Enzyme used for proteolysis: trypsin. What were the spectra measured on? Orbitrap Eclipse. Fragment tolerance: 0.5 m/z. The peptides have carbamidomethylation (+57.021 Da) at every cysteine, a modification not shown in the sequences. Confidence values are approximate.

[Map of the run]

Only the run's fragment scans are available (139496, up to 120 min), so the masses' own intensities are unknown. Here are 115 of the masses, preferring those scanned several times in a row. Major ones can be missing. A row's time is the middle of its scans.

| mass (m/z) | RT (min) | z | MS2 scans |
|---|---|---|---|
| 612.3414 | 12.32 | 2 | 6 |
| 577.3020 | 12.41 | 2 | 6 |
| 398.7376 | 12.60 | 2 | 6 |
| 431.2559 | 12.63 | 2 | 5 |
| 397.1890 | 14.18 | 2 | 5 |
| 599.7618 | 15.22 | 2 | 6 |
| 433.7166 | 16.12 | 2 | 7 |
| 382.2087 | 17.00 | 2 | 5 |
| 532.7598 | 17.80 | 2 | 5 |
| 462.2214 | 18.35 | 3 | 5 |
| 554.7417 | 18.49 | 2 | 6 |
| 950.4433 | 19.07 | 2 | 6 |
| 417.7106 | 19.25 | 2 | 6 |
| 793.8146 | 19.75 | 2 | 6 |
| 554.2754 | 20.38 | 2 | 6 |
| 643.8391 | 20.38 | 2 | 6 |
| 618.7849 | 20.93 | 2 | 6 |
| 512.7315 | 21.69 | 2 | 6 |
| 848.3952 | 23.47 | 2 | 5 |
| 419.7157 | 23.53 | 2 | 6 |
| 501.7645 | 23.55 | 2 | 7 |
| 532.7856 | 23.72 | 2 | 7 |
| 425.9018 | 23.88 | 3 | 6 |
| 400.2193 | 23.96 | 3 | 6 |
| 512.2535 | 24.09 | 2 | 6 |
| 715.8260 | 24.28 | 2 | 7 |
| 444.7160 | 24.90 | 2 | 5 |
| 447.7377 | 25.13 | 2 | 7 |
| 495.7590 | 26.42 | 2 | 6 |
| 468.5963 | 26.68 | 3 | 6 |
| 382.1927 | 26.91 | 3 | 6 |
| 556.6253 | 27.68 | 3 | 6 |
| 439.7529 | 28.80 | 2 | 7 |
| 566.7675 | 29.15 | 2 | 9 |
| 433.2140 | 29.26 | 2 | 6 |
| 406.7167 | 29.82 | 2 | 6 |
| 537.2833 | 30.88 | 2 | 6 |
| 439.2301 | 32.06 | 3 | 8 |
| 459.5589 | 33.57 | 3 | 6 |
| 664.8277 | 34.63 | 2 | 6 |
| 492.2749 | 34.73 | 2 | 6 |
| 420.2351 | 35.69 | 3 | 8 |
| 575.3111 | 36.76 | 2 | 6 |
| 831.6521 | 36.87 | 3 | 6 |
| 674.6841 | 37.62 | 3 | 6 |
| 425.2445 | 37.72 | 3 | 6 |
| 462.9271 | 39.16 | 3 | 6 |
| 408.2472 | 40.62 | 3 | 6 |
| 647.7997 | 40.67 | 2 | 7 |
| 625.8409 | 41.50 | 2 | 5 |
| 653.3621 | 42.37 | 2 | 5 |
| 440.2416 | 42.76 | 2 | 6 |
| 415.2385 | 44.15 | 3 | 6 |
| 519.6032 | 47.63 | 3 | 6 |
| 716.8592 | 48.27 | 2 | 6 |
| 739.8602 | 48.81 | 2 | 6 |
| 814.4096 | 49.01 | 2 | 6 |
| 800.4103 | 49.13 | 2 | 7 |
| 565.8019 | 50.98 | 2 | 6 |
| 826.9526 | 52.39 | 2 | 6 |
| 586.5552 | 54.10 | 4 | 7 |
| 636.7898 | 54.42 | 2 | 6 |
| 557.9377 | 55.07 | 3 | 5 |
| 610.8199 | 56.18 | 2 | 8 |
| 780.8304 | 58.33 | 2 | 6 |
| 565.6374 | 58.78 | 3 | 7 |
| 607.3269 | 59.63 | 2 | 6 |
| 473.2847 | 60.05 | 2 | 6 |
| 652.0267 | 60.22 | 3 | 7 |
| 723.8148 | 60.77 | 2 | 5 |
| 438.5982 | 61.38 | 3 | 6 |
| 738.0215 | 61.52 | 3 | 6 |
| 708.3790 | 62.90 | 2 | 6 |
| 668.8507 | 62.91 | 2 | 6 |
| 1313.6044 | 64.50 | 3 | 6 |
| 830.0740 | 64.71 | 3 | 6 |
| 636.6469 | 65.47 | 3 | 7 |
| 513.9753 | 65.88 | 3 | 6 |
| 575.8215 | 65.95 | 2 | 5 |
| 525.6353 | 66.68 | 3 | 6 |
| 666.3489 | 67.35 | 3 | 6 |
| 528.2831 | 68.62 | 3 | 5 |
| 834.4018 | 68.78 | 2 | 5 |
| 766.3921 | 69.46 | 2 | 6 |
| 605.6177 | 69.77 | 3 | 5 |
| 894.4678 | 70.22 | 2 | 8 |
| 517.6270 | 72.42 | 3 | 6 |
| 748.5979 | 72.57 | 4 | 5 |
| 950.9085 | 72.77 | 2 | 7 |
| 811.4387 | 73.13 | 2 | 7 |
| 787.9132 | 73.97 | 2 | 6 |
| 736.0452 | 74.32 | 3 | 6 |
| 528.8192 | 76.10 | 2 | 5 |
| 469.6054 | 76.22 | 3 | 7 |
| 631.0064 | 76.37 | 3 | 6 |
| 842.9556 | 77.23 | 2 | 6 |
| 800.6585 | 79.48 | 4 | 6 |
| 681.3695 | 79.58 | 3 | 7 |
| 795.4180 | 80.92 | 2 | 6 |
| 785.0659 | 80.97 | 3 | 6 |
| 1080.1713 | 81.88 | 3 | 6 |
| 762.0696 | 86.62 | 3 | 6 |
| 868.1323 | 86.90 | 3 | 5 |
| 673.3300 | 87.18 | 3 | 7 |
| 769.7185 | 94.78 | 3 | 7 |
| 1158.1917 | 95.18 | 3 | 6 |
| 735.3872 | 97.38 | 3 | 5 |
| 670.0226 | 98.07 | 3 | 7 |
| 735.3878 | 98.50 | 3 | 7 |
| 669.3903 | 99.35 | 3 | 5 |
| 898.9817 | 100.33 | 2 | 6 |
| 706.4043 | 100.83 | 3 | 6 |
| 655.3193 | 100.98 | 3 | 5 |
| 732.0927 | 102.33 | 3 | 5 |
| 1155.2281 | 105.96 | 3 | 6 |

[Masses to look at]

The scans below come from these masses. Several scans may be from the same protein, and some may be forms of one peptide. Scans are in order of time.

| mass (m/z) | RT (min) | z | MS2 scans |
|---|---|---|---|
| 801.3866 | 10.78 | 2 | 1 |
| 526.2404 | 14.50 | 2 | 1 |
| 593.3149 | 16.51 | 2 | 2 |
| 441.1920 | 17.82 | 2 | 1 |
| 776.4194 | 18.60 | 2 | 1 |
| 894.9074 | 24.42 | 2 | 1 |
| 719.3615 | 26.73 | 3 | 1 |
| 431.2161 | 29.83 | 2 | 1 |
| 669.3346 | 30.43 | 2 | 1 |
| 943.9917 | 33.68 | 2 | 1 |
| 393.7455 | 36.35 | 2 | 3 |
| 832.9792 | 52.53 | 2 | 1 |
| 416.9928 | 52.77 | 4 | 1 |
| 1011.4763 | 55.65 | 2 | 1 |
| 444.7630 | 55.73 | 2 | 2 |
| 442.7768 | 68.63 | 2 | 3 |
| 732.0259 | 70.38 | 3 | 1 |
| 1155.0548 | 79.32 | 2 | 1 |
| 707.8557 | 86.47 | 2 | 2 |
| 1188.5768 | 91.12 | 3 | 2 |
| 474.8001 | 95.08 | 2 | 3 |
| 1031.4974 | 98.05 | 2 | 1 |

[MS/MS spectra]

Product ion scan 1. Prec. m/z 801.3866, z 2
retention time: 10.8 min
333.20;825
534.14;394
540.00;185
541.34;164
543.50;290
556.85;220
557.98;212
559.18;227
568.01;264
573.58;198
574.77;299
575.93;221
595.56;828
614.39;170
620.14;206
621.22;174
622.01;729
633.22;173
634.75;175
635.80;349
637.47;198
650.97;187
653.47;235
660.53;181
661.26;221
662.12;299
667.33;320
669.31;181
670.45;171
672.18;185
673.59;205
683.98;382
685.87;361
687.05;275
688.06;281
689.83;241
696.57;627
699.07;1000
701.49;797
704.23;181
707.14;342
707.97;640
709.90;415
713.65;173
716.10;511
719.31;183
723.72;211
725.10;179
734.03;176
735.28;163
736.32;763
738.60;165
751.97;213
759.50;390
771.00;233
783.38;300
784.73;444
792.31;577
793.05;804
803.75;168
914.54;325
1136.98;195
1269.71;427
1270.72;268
Ions assigned:
y3: 333.20
y15++: 688.06
b14: 1269.71
b15++: 685.87
b8-NH3: 669.31
y6-NH3 or y12++: 559.18
prec-H2O++: 792.31
b14 isotope: 1270.72
Assignment: ARDAAGSGDKPGADTGR - 90%

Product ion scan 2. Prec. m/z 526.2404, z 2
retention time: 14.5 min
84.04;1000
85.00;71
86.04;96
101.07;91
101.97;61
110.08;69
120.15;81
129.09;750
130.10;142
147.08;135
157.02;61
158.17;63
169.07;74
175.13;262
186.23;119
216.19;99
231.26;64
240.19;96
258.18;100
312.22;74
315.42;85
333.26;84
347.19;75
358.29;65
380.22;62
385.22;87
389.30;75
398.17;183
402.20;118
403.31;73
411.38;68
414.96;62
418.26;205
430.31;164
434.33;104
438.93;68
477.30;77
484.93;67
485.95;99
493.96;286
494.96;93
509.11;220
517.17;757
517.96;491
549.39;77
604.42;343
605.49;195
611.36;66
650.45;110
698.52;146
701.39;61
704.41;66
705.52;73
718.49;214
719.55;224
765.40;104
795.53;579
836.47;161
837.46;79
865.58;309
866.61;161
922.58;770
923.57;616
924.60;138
Ions assigned:
y1: 147.08
y4: 434.33
y5: 549.39
y6: 650.45
y7: 765.40
y8: 836.47
b2: 216.19
b4: 402.20
y1-H2O: 129.09
b4-NH3: 385.22
prec-H2O++: 517.17
y8 isotope: 837.46
Assignment: TNADTDGMVK - 90%

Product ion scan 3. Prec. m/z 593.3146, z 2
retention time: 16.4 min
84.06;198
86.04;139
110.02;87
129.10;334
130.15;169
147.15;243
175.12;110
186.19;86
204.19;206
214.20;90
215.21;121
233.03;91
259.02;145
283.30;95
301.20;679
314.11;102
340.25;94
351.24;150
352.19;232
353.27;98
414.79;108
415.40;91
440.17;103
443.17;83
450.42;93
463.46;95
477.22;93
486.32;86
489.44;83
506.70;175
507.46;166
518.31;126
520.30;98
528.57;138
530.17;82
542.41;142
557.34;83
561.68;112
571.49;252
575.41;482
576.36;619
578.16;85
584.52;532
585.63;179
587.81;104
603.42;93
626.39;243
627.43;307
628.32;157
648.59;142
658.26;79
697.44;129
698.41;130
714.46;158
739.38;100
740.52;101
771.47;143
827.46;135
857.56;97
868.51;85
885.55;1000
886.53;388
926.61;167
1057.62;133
Ions assigned:
y1: 147.15
y2: 204.19
y3: 301.20
y8++: 414.79
b6: 658.26
b7: 771.47
b8: 885.55
y1-H2O: 129.10
y2-H2O: 186.19
y3-H2O: 283.30
b3-H2O: 340.25
b8-NH3: 868.51
a2: 215.21
a4: 486.32
prec-H2O++: 584.52
imm. L/I: 86.04
b8 isotope: 886.53
Assignment: EIDRGSLNPGK - 99%

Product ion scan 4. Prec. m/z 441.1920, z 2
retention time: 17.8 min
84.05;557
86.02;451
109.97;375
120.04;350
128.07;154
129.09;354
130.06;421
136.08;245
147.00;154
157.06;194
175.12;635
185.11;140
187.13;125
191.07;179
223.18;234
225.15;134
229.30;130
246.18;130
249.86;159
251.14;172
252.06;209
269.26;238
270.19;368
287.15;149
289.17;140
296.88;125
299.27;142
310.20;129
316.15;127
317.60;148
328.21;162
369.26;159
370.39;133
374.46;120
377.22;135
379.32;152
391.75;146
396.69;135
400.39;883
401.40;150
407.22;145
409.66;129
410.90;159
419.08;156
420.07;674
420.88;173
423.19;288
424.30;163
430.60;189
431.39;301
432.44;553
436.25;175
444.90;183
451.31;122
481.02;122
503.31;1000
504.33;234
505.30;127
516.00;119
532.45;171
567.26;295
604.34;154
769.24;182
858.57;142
Ions assigned:
y1: 175.12
y3: 379.32
y4: 436.25
y5: 567.26
y6++: 377.22
b2: 129.09
b5: 503.31
y1-H2O: 157.06
a3: 287.15
prec-H2O++: 432.44
b5 isotope: 504.33
Assignment: AGWMGM[+15.9949]GR - 50%; alternatively AGWM[+15.9949]GMGR - 20%

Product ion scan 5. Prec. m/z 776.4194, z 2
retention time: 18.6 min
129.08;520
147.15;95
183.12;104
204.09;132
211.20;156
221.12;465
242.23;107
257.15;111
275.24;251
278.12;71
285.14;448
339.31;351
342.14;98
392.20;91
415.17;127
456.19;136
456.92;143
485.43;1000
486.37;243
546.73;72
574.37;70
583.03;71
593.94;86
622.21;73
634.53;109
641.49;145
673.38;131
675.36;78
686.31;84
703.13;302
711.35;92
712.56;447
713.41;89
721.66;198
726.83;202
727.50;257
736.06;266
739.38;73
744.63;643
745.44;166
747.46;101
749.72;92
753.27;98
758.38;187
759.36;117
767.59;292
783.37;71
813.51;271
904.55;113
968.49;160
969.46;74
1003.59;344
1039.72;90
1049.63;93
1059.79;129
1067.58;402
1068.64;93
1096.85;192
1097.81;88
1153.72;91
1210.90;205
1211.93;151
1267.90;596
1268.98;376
Ions assigned:
y1: 147.15
y2: 275.24
y4: 485.43
y6: 641.49
y7: 712.56
y8: 813.51
y9++: 456.92
y11: 1096.85
y12: 1153.72
y13: 1210.90
y14: 1267.90
y14++: 634.53
y15++: 703.13
b2: 285.14
b3: 342.14
b5: 456.19
b8: 739.38
b11: 968.49
b12: 1067.58
b13++: 583.03
y1-H2O: 129.08
b7-H2O: 622.21
b12-H2O: 1049.63
a2: 257.15
a8: 711.35
prec-H2O++: 767.59
y4 isotope: 486.37
y7 isotope: 713.41
b11 isotope: 969.46
b12 isotope: 1068.64
y11 isotope: 1097.81
y13 isotope: 1211.93
y14 isotope: 1268.98
Assignment: M[+15.9949]HGGGPSVTAGVPLKK - 99%

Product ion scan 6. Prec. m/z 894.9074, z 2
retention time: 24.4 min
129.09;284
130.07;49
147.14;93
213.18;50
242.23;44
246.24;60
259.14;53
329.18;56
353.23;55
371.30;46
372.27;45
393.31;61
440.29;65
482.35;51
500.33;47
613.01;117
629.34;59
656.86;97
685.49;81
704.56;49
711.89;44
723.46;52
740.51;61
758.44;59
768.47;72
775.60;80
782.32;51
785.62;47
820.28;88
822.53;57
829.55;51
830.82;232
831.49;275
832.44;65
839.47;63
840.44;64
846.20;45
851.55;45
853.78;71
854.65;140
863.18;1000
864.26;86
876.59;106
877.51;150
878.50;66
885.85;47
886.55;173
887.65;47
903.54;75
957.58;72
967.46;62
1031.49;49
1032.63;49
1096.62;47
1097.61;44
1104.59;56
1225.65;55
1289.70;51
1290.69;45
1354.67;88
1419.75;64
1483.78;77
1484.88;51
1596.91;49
Ions assigned:
y1: 147.14
y2: 246.24
y3: 393.31
y5: 685.49
y6: 832.44
y7: 903.54
y8: 1031.49
y10: 1289.70
y13++: 830.82
b2: 242.23
b3: 371.30
b4: 500.33
b5: 629.34
b6: 758.44
b8: 957.58
b9: 1104.59
y1-H2O: 129.09
b3-H2O: 353.23
b4-H2O: 482.35
b6-H2O: 740.51
y10 isotope: 1290.69
Assignment: KLEEEEQAM[+15.9949]YEM[+15.9949]VK - 99%

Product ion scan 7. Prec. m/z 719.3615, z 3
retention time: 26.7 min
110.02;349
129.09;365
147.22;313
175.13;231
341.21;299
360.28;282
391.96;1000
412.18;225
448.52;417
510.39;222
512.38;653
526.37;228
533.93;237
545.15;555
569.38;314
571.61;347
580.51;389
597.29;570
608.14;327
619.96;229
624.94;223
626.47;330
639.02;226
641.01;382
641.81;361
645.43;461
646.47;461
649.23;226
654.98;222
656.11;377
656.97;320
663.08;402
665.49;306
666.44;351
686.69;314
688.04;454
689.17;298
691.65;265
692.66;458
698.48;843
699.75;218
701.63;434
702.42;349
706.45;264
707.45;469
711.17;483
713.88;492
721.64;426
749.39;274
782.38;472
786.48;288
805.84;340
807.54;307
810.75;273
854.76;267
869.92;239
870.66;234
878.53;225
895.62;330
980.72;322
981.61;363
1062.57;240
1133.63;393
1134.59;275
Ions assigned:
y1: 147.22
y10: 1062.57
y11: 1133.63
y13++: 688.04
b5: 645.43
b6: 782.38
b6++: 391.96
b7: 895.62
b7++: 448.52
b8++: 512.38
b15++: 869.92
b15+++: 580.51
y1-H2O: 129.09
b7-NH3: 878.53
y15++ or b14++: 805.84
imm. H: 110.02
y11 isotope: 1134.59
Assignment: M[+15.9949]REIVHIQAGQCGNQIGTK - 85%

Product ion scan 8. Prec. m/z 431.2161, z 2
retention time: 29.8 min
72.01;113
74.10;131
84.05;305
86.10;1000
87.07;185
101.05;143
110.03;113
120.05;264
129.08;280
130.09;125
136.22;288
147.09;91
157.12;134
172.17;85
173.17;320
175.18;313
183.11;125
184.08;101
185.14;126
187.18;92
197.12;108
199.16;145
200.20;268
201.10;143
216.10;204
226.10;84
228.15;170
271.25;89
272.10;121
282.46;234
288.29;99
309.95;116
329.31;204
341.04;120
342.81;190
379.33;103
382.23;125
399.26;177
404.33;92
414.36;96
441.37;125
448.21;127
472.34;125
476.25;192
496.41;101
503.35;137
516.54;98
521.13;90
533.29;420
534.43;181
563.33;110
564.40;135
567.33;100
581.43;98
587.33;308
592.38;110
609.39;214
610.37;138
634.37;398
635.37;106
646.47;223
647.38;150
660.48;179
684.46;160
Ions assigned:
y1: 175.18
y2: 288.29
y3: 448.21
y4: 563.33
y5: 634.37
b2: 228.15
b4: 414.36
y1-H2O: 157.12
a2: 200.20
a3 or y2-NH3: 271.25
imm. L/I: 86.10
y5 isotope: 635.37
Assignment: NLADCLR - 75%

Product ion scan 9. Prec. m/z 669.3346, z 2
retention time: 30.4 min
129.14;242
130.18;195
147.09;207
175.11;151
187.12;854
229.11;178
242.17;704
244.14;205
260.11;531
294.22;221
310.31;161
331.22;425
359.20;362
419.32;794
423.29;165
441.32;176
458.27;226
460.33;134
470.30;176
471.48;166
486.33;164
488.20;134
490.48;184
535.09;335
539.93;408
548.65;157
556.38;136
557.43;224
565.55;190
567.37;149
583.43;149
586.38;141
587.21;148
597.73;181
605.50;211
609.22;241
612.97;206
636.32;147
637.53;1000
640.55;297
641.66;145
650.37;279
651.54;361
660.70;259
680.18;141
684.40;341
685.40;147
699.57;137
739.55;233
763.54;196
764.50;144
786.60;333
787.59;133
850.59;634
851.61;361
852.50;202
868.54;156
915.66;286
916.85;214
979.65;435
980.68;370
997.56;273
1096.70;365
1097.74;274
Ions assigned:
y1: 147.09
y2: 294.22
y4: 535.09
y5: 650.37
y6: 763.54
y7: 850.59
y8: 979.65
y8++: 490.48
y9++: 539.93
b3: 260.11
b4: 359.20
b5: 488.20
y1-H2O: 129.14
b3-H2O: 242.17
b5-H2O: 470.30
a4: 331.22
a5: 460.33
y7 isotope: 851.61
Assignment: GSDVESLDKLM[+15.9949]K - 99%

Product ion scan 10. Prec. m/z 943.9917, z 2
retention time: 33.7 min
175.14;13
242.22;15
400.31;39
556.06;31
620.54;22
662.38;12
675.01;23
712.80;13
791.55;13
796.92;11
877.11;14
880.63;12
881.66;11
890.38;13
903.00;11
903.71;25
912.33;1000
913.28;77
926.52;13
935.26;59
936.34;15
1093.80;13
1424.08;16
Ions assigned:
y1: 175.14
y10++: 556.06
b2: 242.22
prec-H2O++: 935.26
Assignment: LQSAM[+15.9949]TEGGVVLREPQR - 90%

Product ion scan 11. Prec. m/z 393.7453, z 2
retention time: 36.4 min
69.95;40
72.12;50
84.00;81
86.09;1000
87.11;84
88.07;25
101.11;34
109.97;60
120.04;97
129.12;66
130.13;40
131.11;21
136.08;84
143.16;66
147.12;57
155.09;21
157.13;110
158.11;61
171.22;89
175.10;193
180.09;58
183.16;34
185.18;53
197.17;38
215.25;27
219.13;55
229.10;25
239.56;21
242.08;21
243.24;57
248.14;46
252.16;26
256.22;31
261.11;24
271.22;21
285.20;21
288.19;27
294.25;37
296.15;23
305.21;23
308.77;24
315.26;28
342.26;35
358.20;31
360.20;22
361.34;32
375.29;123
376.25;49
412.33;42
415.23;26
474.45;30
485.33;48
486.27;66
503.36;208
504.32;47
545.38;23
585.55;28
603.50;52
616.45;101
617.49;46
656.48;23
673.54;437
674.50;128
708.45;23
Ions assigned:
y1: 175.10
y2: 288.19
y3: 375.29
y4: 503.36
y5: 616.45
y6: 673.54
b2: 171.22
b4: 412.33
y1-H2O: 157.13
y2-NH3: 271.22
y4-H2O: 485.33
y6-NH3: 656.48
a2: 143.16
a3: 256.22
y4 isotope: 504.32
y5 isotope: 617.49
y6 isotope: 674.50
Assignment: LGLQSLR - 90%

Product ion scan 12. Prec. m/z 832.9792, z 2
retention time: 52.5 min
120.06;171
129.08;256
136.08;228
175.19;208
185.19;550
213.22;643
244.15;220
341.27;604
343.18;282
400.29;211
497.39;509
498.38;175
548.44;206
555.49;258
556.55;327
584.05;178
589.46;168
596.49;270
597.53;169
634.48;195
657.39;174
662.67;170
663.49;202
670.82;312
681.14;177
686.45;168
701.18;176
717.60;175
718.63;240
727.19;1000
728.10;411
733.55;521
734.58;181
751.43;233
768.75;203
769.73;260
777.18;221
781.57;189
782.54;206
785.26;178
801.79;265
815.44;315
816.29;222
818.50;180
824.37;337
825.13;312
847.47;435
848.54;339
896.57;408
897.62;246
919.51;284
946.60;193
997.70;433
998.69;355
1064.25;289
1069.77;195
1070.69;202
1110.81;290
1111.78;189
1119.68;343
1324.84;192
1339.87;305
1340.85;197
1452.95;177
Ions assigned:
y2: 244.15
y3: 341.27
y4: 497.39
y5: 596.49
y6: 733.55
y7: 896.57
y8: 997.70
y9: 1110.81
y11: 1339.87
y11++: 670.82
y12: 1452.95
y12++: 727.19
b2: 213.22
b5: 555.49
b9: 1069.77
b11: 1324.84
b7-H2O: 751.43
a2: 185.19
prec-H2O++: 824.37
imm. Y: 136.08
y4 isotope: 498.38
y6 isotope: 734.58
y7 isotope: 897.62
y9 isotope: 1111.78
y11 isotope: 1340.85
Assignment: LVINDLTYHVRPPK - 99%

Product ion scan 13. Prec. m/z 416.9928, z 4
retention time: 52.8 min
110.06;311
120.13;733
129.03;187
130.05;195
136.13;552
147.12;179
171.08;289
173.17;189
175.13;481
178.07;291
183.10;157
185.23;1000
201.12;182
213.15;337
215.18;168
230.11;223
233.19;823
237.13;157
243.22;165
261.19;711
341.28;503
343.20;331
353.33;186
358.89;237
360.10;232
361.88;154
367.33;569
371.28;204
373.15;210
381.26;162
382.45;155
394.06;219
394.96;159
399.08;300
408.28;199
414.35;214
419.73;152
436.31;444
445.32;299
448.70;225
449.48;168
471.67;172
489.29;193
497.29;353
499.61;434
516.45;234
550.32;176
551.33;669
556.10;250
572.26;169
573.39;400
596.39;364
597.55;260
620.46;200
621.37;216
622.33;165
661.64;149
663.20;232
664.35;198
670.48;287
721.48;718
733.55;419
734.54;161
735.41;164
Same neutral mass as scan 12, at another charge and at about the same time. The peaks in common include scan 12's b2, y3, y4, y5, y6 and y11++.
Ions assigned:
y1: 147.12
y3: 341.28
y4: 497.29
y5: 596.39
y6: 733.55
y6++: 367.33
y7++: 448.70
y8++: 499.61
y9++: 556.10
y11++: 670.48
b2: 213.15
y1-NH3: 130.05
a2: 185.23
imm. H: 110.06
imm. Y: 136.13
y6 isotope: 734.54
Assignment: LVINDLTYHVRPPK - 99%

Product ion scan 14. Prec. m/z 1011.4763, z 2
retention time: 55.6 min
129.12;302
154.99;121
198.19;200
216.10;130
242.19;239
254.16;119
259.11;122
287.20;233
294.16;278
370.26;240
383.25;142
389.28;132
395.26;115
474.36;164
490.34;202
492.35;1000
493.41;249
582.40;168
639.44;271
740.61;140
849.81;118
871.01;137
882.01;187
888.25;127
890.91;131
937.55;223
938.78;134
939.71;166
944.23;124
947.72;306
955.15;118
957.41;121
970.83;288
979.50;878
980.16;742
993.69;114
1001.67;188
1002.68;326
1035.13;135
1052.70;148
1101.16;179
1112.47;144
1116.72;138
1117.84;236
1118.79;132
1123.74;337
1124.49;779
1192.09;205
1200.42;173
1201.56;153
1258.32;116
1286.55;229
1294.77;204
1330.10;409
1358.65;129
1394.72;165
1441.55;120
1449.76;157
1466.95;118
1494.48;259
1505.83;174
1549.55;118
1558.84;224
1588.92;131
Ions assigned:
y2: 294.16
y3: 395.26
y4: 492.35
y5: 639.44
y12: 1358.65
y13: 1505.83
y15++: 890.91
y16++: 955.15
b2: 242.19
b3: 370.26
y1-H2O: 129.12
y4-H2O: 474.36
y15-H2O++: 882.01
prec-H2O++: 1002.68
y4 isotope: 493.41
Assignment: LKQM[+15.9949]FGNADM[+15.9949]NTFPTFK - 99%

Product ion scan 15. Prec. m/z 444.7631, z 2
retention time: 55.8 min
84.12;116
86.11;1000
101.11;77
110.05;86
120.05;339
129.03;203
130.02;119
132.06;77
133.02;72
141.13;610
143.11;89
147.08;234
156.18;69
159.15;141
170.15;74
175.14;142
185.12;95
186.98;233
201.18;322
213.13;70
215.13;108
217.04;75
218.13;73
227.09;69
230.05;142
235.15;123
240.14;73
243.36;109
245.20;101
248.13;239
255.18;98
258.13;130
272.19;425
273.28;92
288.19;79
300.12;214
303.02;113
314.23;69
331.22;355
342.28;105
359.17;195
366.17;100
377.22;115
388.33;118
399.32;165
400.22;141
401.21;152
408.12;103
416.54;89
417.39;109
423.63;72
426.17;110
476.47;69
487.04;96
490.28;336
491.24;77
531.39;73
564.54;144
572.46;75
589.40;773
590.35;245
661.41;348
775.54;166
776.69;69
Ions assigned:
y1: 147.08
y2: 248.13
y3: 377.22
y4: 490.28
y5: 589.40
y6: 775.54
y6++: 388.33
b2: 300.12
b3: 399.32
y1-H2O: 129.03
y3-H2O: 359.17
y5-NH3: 572.46
a2: 272.19
imm. W: 159.15
y4 isotope: 491.24
y5 isotope: 590.35
y6 isotope: 776.69
Assignment: LWVLETK - 95%

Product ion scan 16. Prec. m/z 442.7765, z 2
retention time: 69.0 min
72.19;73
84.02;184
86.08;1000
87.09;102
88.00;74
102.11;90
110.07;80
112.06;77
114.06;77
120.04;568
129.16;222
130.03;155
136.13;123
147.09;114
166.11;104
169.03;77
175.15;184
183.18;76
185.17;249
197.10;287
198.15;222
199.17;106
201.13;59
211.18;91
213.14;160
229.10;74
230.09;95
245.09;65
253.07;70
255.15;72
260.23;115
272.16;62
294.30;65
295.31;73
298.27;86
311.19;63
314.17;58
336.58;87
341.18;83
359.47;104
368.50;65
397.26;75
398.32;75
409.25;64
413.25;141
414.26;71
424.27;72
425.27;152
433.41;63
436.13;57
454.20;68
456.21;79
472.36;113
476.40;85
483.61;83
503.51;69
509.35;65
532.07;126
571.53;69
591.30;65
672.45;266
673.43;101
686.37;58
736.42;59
Ions assigned:
y1: 147.09
y2: 260.23
y4: 476.40
y6: 672.45
b2: 213.14
b4: 409.25
y1-H2O: 129.16
b3-H2O: 294.30
a2: 185.17
imm. L/I: 86.08
y6 isotope: 673.43
Assignment: VIVPTDIK - 30%

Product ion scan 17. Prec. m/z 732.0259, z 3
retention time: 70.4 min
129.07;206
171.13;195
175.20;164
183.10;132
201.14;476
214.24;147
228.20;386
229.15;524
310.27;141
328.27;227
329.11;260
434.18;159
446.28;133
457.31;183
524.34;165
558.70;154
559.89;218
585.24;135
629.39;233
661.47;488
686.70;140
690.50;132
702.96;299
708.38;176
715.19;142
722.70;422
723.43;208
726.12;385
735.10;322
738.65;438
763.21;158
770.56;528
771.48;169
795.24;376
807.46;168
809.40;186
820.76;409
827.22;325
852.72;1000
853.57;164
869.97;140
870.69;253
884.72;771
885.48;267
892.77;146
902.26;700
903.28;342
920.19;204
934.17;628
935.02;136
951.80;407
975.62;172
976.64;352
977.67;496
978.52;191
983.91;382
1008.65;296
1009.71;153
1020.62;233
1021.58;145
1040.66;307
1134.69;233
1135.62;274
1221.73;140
Ions assigned:
y1: 175.20
y7++: 446.28
y11++: 661.47
y12++: 735.10
y13++: 770.56
y14++: 827.22
y15++: 884.72
y16++: 934.17
y17++: 983.91
b2: 229.15
b3: 328.27
b3-H2O: 310.27
b5-H2O: 524.34
b7-H2O: 708.38
a2: 201.14
Assignment: EVVVDLAM[+15.9949]PM[+15.9949]ADGREFNLR - 99%

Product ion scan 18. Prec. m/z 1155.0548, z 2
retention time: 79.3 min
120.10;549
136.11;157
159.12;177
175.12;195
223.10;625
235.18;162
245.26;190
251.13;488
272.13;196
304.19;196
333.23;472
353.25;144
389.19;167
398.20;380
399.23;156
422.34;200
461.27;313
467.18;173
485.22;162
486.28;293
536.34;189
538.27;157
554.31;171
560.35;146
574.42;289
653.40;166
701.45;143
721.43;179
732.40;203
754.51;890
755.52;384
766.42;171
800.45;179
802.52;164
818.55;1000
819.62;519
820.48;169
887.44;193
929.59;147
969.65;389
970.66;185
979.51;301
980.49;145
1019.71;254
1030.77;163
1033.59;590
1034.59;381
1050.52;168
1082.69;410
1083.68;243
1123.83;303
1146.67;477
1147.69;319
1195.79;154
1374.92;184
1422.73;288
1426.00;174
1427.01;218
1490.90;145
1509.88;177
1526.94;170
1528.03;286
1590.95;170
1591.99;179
Ions assigned:
y3: 333.23
y4: 461.27
y5: 574.42
y6: 721.43
y7: 818.55
y9: 1033.59
y10: 1146.67
y12: 1374.92
y14: 1590.95
b2: 251.13
b3: 398.20
b4: 485.22
b9: 1050.52
y7-H2O: 800.45
y8-NH3: 929.59
b4-H2O: 467.18
b5-H2O: 554.31
b6-H2O: 701.45
b7-H2O: 802.52
a2: 223.10
imm. F: 120.10
imm. Y: 136.11
y7 isotope: 819.62
y9 isotope: 1034.59
y10 isotope: 1147.69
y14 isotope: 1591.99
Assignment: SYFSSFTDDIISQPM[+15.9949]LKGEK - 99%

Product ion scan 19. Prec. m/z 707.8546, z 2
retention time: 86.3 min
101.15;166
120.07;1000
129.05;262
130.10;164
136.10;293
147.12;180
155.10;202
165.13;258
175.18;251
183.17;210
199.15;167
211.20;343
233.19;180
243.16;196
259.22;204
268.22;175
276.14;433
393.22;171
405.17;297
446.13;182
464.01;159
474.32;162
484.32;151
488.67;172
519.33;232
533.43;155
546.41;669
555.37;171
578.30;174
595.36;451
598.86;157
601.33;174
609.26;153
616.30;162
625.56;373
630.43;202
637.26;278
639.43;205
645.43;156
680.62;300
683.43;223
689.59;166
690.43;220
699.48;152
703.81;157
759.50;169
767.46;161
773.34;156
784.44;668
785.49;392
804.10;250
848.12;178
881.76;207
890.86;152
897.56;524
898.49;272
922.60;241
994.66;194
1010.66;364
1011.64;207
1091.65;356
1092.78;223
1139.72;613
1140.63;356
Ions assigned:
y1: 175.18
y3: 393.22
y5: 637.26
y6: 784.44
y7: 897.56
y8: 1010.66
y9: 1139.72
b2: 276.14
b3: 405.17
y6-NH3: 767.46
b2-NH3: 259.22
y6 isotope: 785.49
y7 isotope: 898.49
y8 isotope: 1011.64
y9 isotope: 1140.63
Assignment: FQELIFEDFAR - 95%

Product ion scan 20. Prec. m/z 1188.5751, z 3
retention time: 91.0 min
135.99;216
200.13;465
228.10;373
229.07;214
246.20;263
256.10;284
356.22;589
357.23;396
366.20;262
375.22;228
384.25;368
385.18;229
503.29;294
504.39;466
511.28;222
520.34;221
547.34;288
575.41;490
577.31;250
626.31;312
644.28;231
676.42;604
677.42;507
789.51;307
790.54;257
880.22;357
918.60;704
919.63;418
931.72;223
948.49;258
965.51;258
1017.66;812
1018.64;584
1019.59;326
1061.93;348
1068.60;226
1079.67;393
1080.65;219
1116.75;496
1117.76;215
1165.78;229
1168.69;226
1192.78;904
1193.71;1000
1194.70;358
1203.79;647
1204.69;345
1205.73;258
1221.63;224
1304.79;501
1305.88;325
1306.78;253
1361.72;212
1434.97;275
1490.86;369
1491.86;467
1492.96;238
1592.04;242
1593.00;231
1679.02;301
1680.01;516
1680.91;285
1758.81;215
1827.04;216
Ions assigned:
y2: 246.20
y3: 375.22
y4: 504.39
y5: 575.41
y6: 676.42
y7: 789.51
y8: 918.60
y9: 1017.66
y10: 1116.75
y11: 1203.79
y12: 1304.79
y14: 1490.86
y15: 1592.04
y16: 1679.02
b2: 228.10
b3: 356.22
b4: 503.29
b9: 1079.67
b10: 1192.78
a2: 200.13
y8 isotope: 919.63
y9 isotope: 1018.64
b9 isotope: 1080.65
y10 isotope: 1117.76
y11 isotope: 1204.69
y12 isotope: 1305.88
y15 isotope: 1593.00
Assignment: NLQFEDGKM[+15.9949]IPASQYFSTGETSVVELTAEEVK - 99%

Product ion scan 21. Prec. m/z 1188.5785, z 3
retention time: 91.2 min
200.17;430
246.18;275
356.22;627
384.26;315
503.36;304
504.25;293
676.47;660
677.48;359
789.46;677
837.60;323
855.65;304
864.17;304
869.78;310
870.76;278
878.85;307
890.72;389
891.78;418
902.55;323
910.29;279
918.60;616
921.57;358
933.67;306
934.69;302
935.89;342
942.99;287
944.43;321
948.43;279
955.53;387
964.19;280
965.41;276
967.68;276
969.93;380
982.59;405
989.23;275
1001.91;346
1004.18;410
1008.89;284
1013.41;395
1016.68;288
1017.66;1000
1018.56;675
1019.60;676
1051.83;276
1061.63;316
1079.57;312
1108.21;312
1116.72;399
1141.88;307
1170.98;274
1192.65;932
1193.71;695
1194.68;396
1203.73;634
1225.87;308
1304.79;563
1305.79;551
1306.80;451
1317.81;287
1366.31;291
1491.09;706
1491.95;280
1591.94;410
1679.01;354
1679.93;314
Same precursor as scan 20 and at about the same time. The peaks in common include scan 20's y7, y8, y9, y10, y11, y12, y15 and y16.
Ions assigned:
y2: 246.18
y6: 676.47
y7: 789.46
y8: 918.60
y9: 1017.66
y10: 1116.72
y11: 1203.73
y12: 1304.79
y15: 1591.94
y16: 1679.01
b3: 356.22
b4: 503.36
b9: 1079.57
b10: 1192.65
a2: 200.17
y6 isotope: 677.48
y9 isotope: 1018.56
b10 isotope: 1193.71
y12 isotope: 1305.79
y16 isotope: 1679.93
Assignment: NLQFEDGKM[+15.9949]IPASQYFSTGETSVVELTAEEVK - 99%

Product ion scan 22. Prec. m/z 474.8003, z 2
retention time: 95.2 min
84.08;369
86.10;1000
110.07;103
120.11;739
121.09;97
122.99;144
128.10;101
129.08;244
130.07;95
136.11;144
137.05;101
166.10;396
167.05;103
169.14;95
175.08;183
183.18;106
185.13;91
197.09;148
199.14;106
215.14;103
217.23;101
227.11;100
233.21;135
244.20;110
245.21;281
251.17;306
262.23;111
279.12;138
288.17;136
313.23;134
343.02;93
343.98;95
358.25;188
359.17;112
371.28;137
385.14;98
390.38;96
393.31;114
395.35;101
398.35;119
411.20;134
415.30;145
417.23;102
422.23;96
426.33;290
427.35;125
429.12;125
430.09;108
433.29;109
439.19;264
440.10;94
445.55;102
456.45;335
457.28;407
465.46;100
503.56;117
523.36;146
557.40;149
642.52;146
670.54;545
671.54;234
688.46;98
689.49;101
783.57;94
Ions assigned:
y1: 166.10
y2: 279.12
b3: 313.23
b6: 670.54
b7: 783.57
b2-NH3: 183.18
b4 or y3: 426.33
y4 or b5: 523.36
imm. L/I: 86.10
imm. F: 120.11
b6 isotope: 671.54
Assignment: KALIPFIF - 99%

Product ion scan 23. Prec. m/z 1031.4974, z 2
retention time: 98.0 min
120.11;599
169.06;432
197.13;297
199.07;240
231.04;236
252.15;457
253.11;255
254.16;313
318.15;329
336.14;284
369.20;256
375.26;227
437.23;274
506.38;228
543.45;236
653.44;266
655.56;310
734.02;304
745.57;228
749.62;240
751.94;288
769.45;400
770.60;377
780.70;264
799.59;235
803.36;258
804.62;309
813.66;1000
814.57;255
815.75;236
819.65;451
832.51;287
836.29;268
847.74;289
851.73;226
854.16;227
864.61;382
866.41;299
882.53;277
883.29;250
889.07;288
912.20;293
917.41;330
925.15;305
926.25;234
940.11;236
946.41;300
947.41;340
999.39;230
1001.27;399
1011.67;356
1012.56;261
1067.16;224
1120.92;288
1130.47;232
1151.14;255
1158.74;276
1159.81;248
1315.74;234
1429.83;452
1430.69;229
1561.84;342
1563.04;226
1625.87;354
Ions assigned:
y5: 655.56
y6: 769.45
y7: 882.53
y8: 1011.67
y9: 1158.74
y12: 1429.83
y14: 1625.87
y14++: 813.66
b3: 336.14
b4: 437.23
b3-H2O: 318.15
a5: 506.38
imm. F: 120.11
y8 isotope: 1012.56
y9 isotope: 1159.81
y12 isotope: 1430.69
Assignment: TSFTPVGDVFELNFM[+15.9949]N[+0.9840]VK - 70%; alternatively TSFTPVGDVFELN[+0.9840]FM[+15.9949]NVK - 15%

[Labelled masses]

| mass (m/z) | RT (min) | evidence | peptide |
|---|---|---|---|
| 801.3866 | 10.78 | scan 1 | ARDAAGSGDKPGADTGR |
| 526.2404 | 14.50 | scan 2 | TNADTDGMVK |
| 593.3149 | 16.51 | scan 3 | EIDRGSLNPGK |
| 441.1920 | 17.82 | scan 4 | AGWMGM[+15.9949]GR (uncertain) |
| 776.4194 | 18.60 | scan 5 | M[+15.9949]HGGGPSVTAGVPLKK |
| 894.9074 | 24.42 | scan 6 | KLEEEEQAM[+15.9949]YEM[+15.9949]VK |
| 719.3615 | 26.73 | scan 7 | M[+15.9949]REIVHIQAGQCGNQIGTK |
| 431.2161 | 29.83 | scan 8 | NLADCLR (uncertain) |
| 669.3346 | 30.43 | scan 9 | GSDVESLDKLM[+15.9949]K |
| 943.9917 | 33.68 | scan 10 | LQSAM[+15.9949]TEGGVVLREPQR |
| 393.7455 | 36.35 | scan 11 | LGLQSLR |
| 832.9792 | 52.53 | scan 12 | LVINDLTYHVRPPK |
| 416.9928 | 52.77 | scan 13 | LVINDLTYHVRPPK |
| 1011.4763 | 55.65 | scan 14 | LKQM[+15.9949]FGNADM[+15.9949]NTFPTFK |
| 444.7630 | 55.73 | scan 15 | LWVLETK |
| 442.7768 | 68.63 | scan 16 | VIVPTDIK (only a guess) |
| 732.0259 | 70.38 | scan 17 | EVVVDLAM[+15.9949]PM[+15.9949]ADGREFNLR |
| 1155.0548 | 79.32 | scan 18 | SYFSSFTDDIISQPM[+15.9949]LKGEK |
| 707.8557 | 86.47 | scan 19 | FQELIFEDFAR |
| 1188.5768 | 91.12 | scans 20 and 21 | NLQFEDGKM[+15.9949]IPASQYFSTGETSVVELTAEEVK |
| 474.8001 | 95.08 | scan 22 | KALIPFIF |
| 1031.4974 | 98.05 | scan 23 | TSFTPVGDVFELNFM[+15.9949]N[+0.9840]VK (site uncertain) |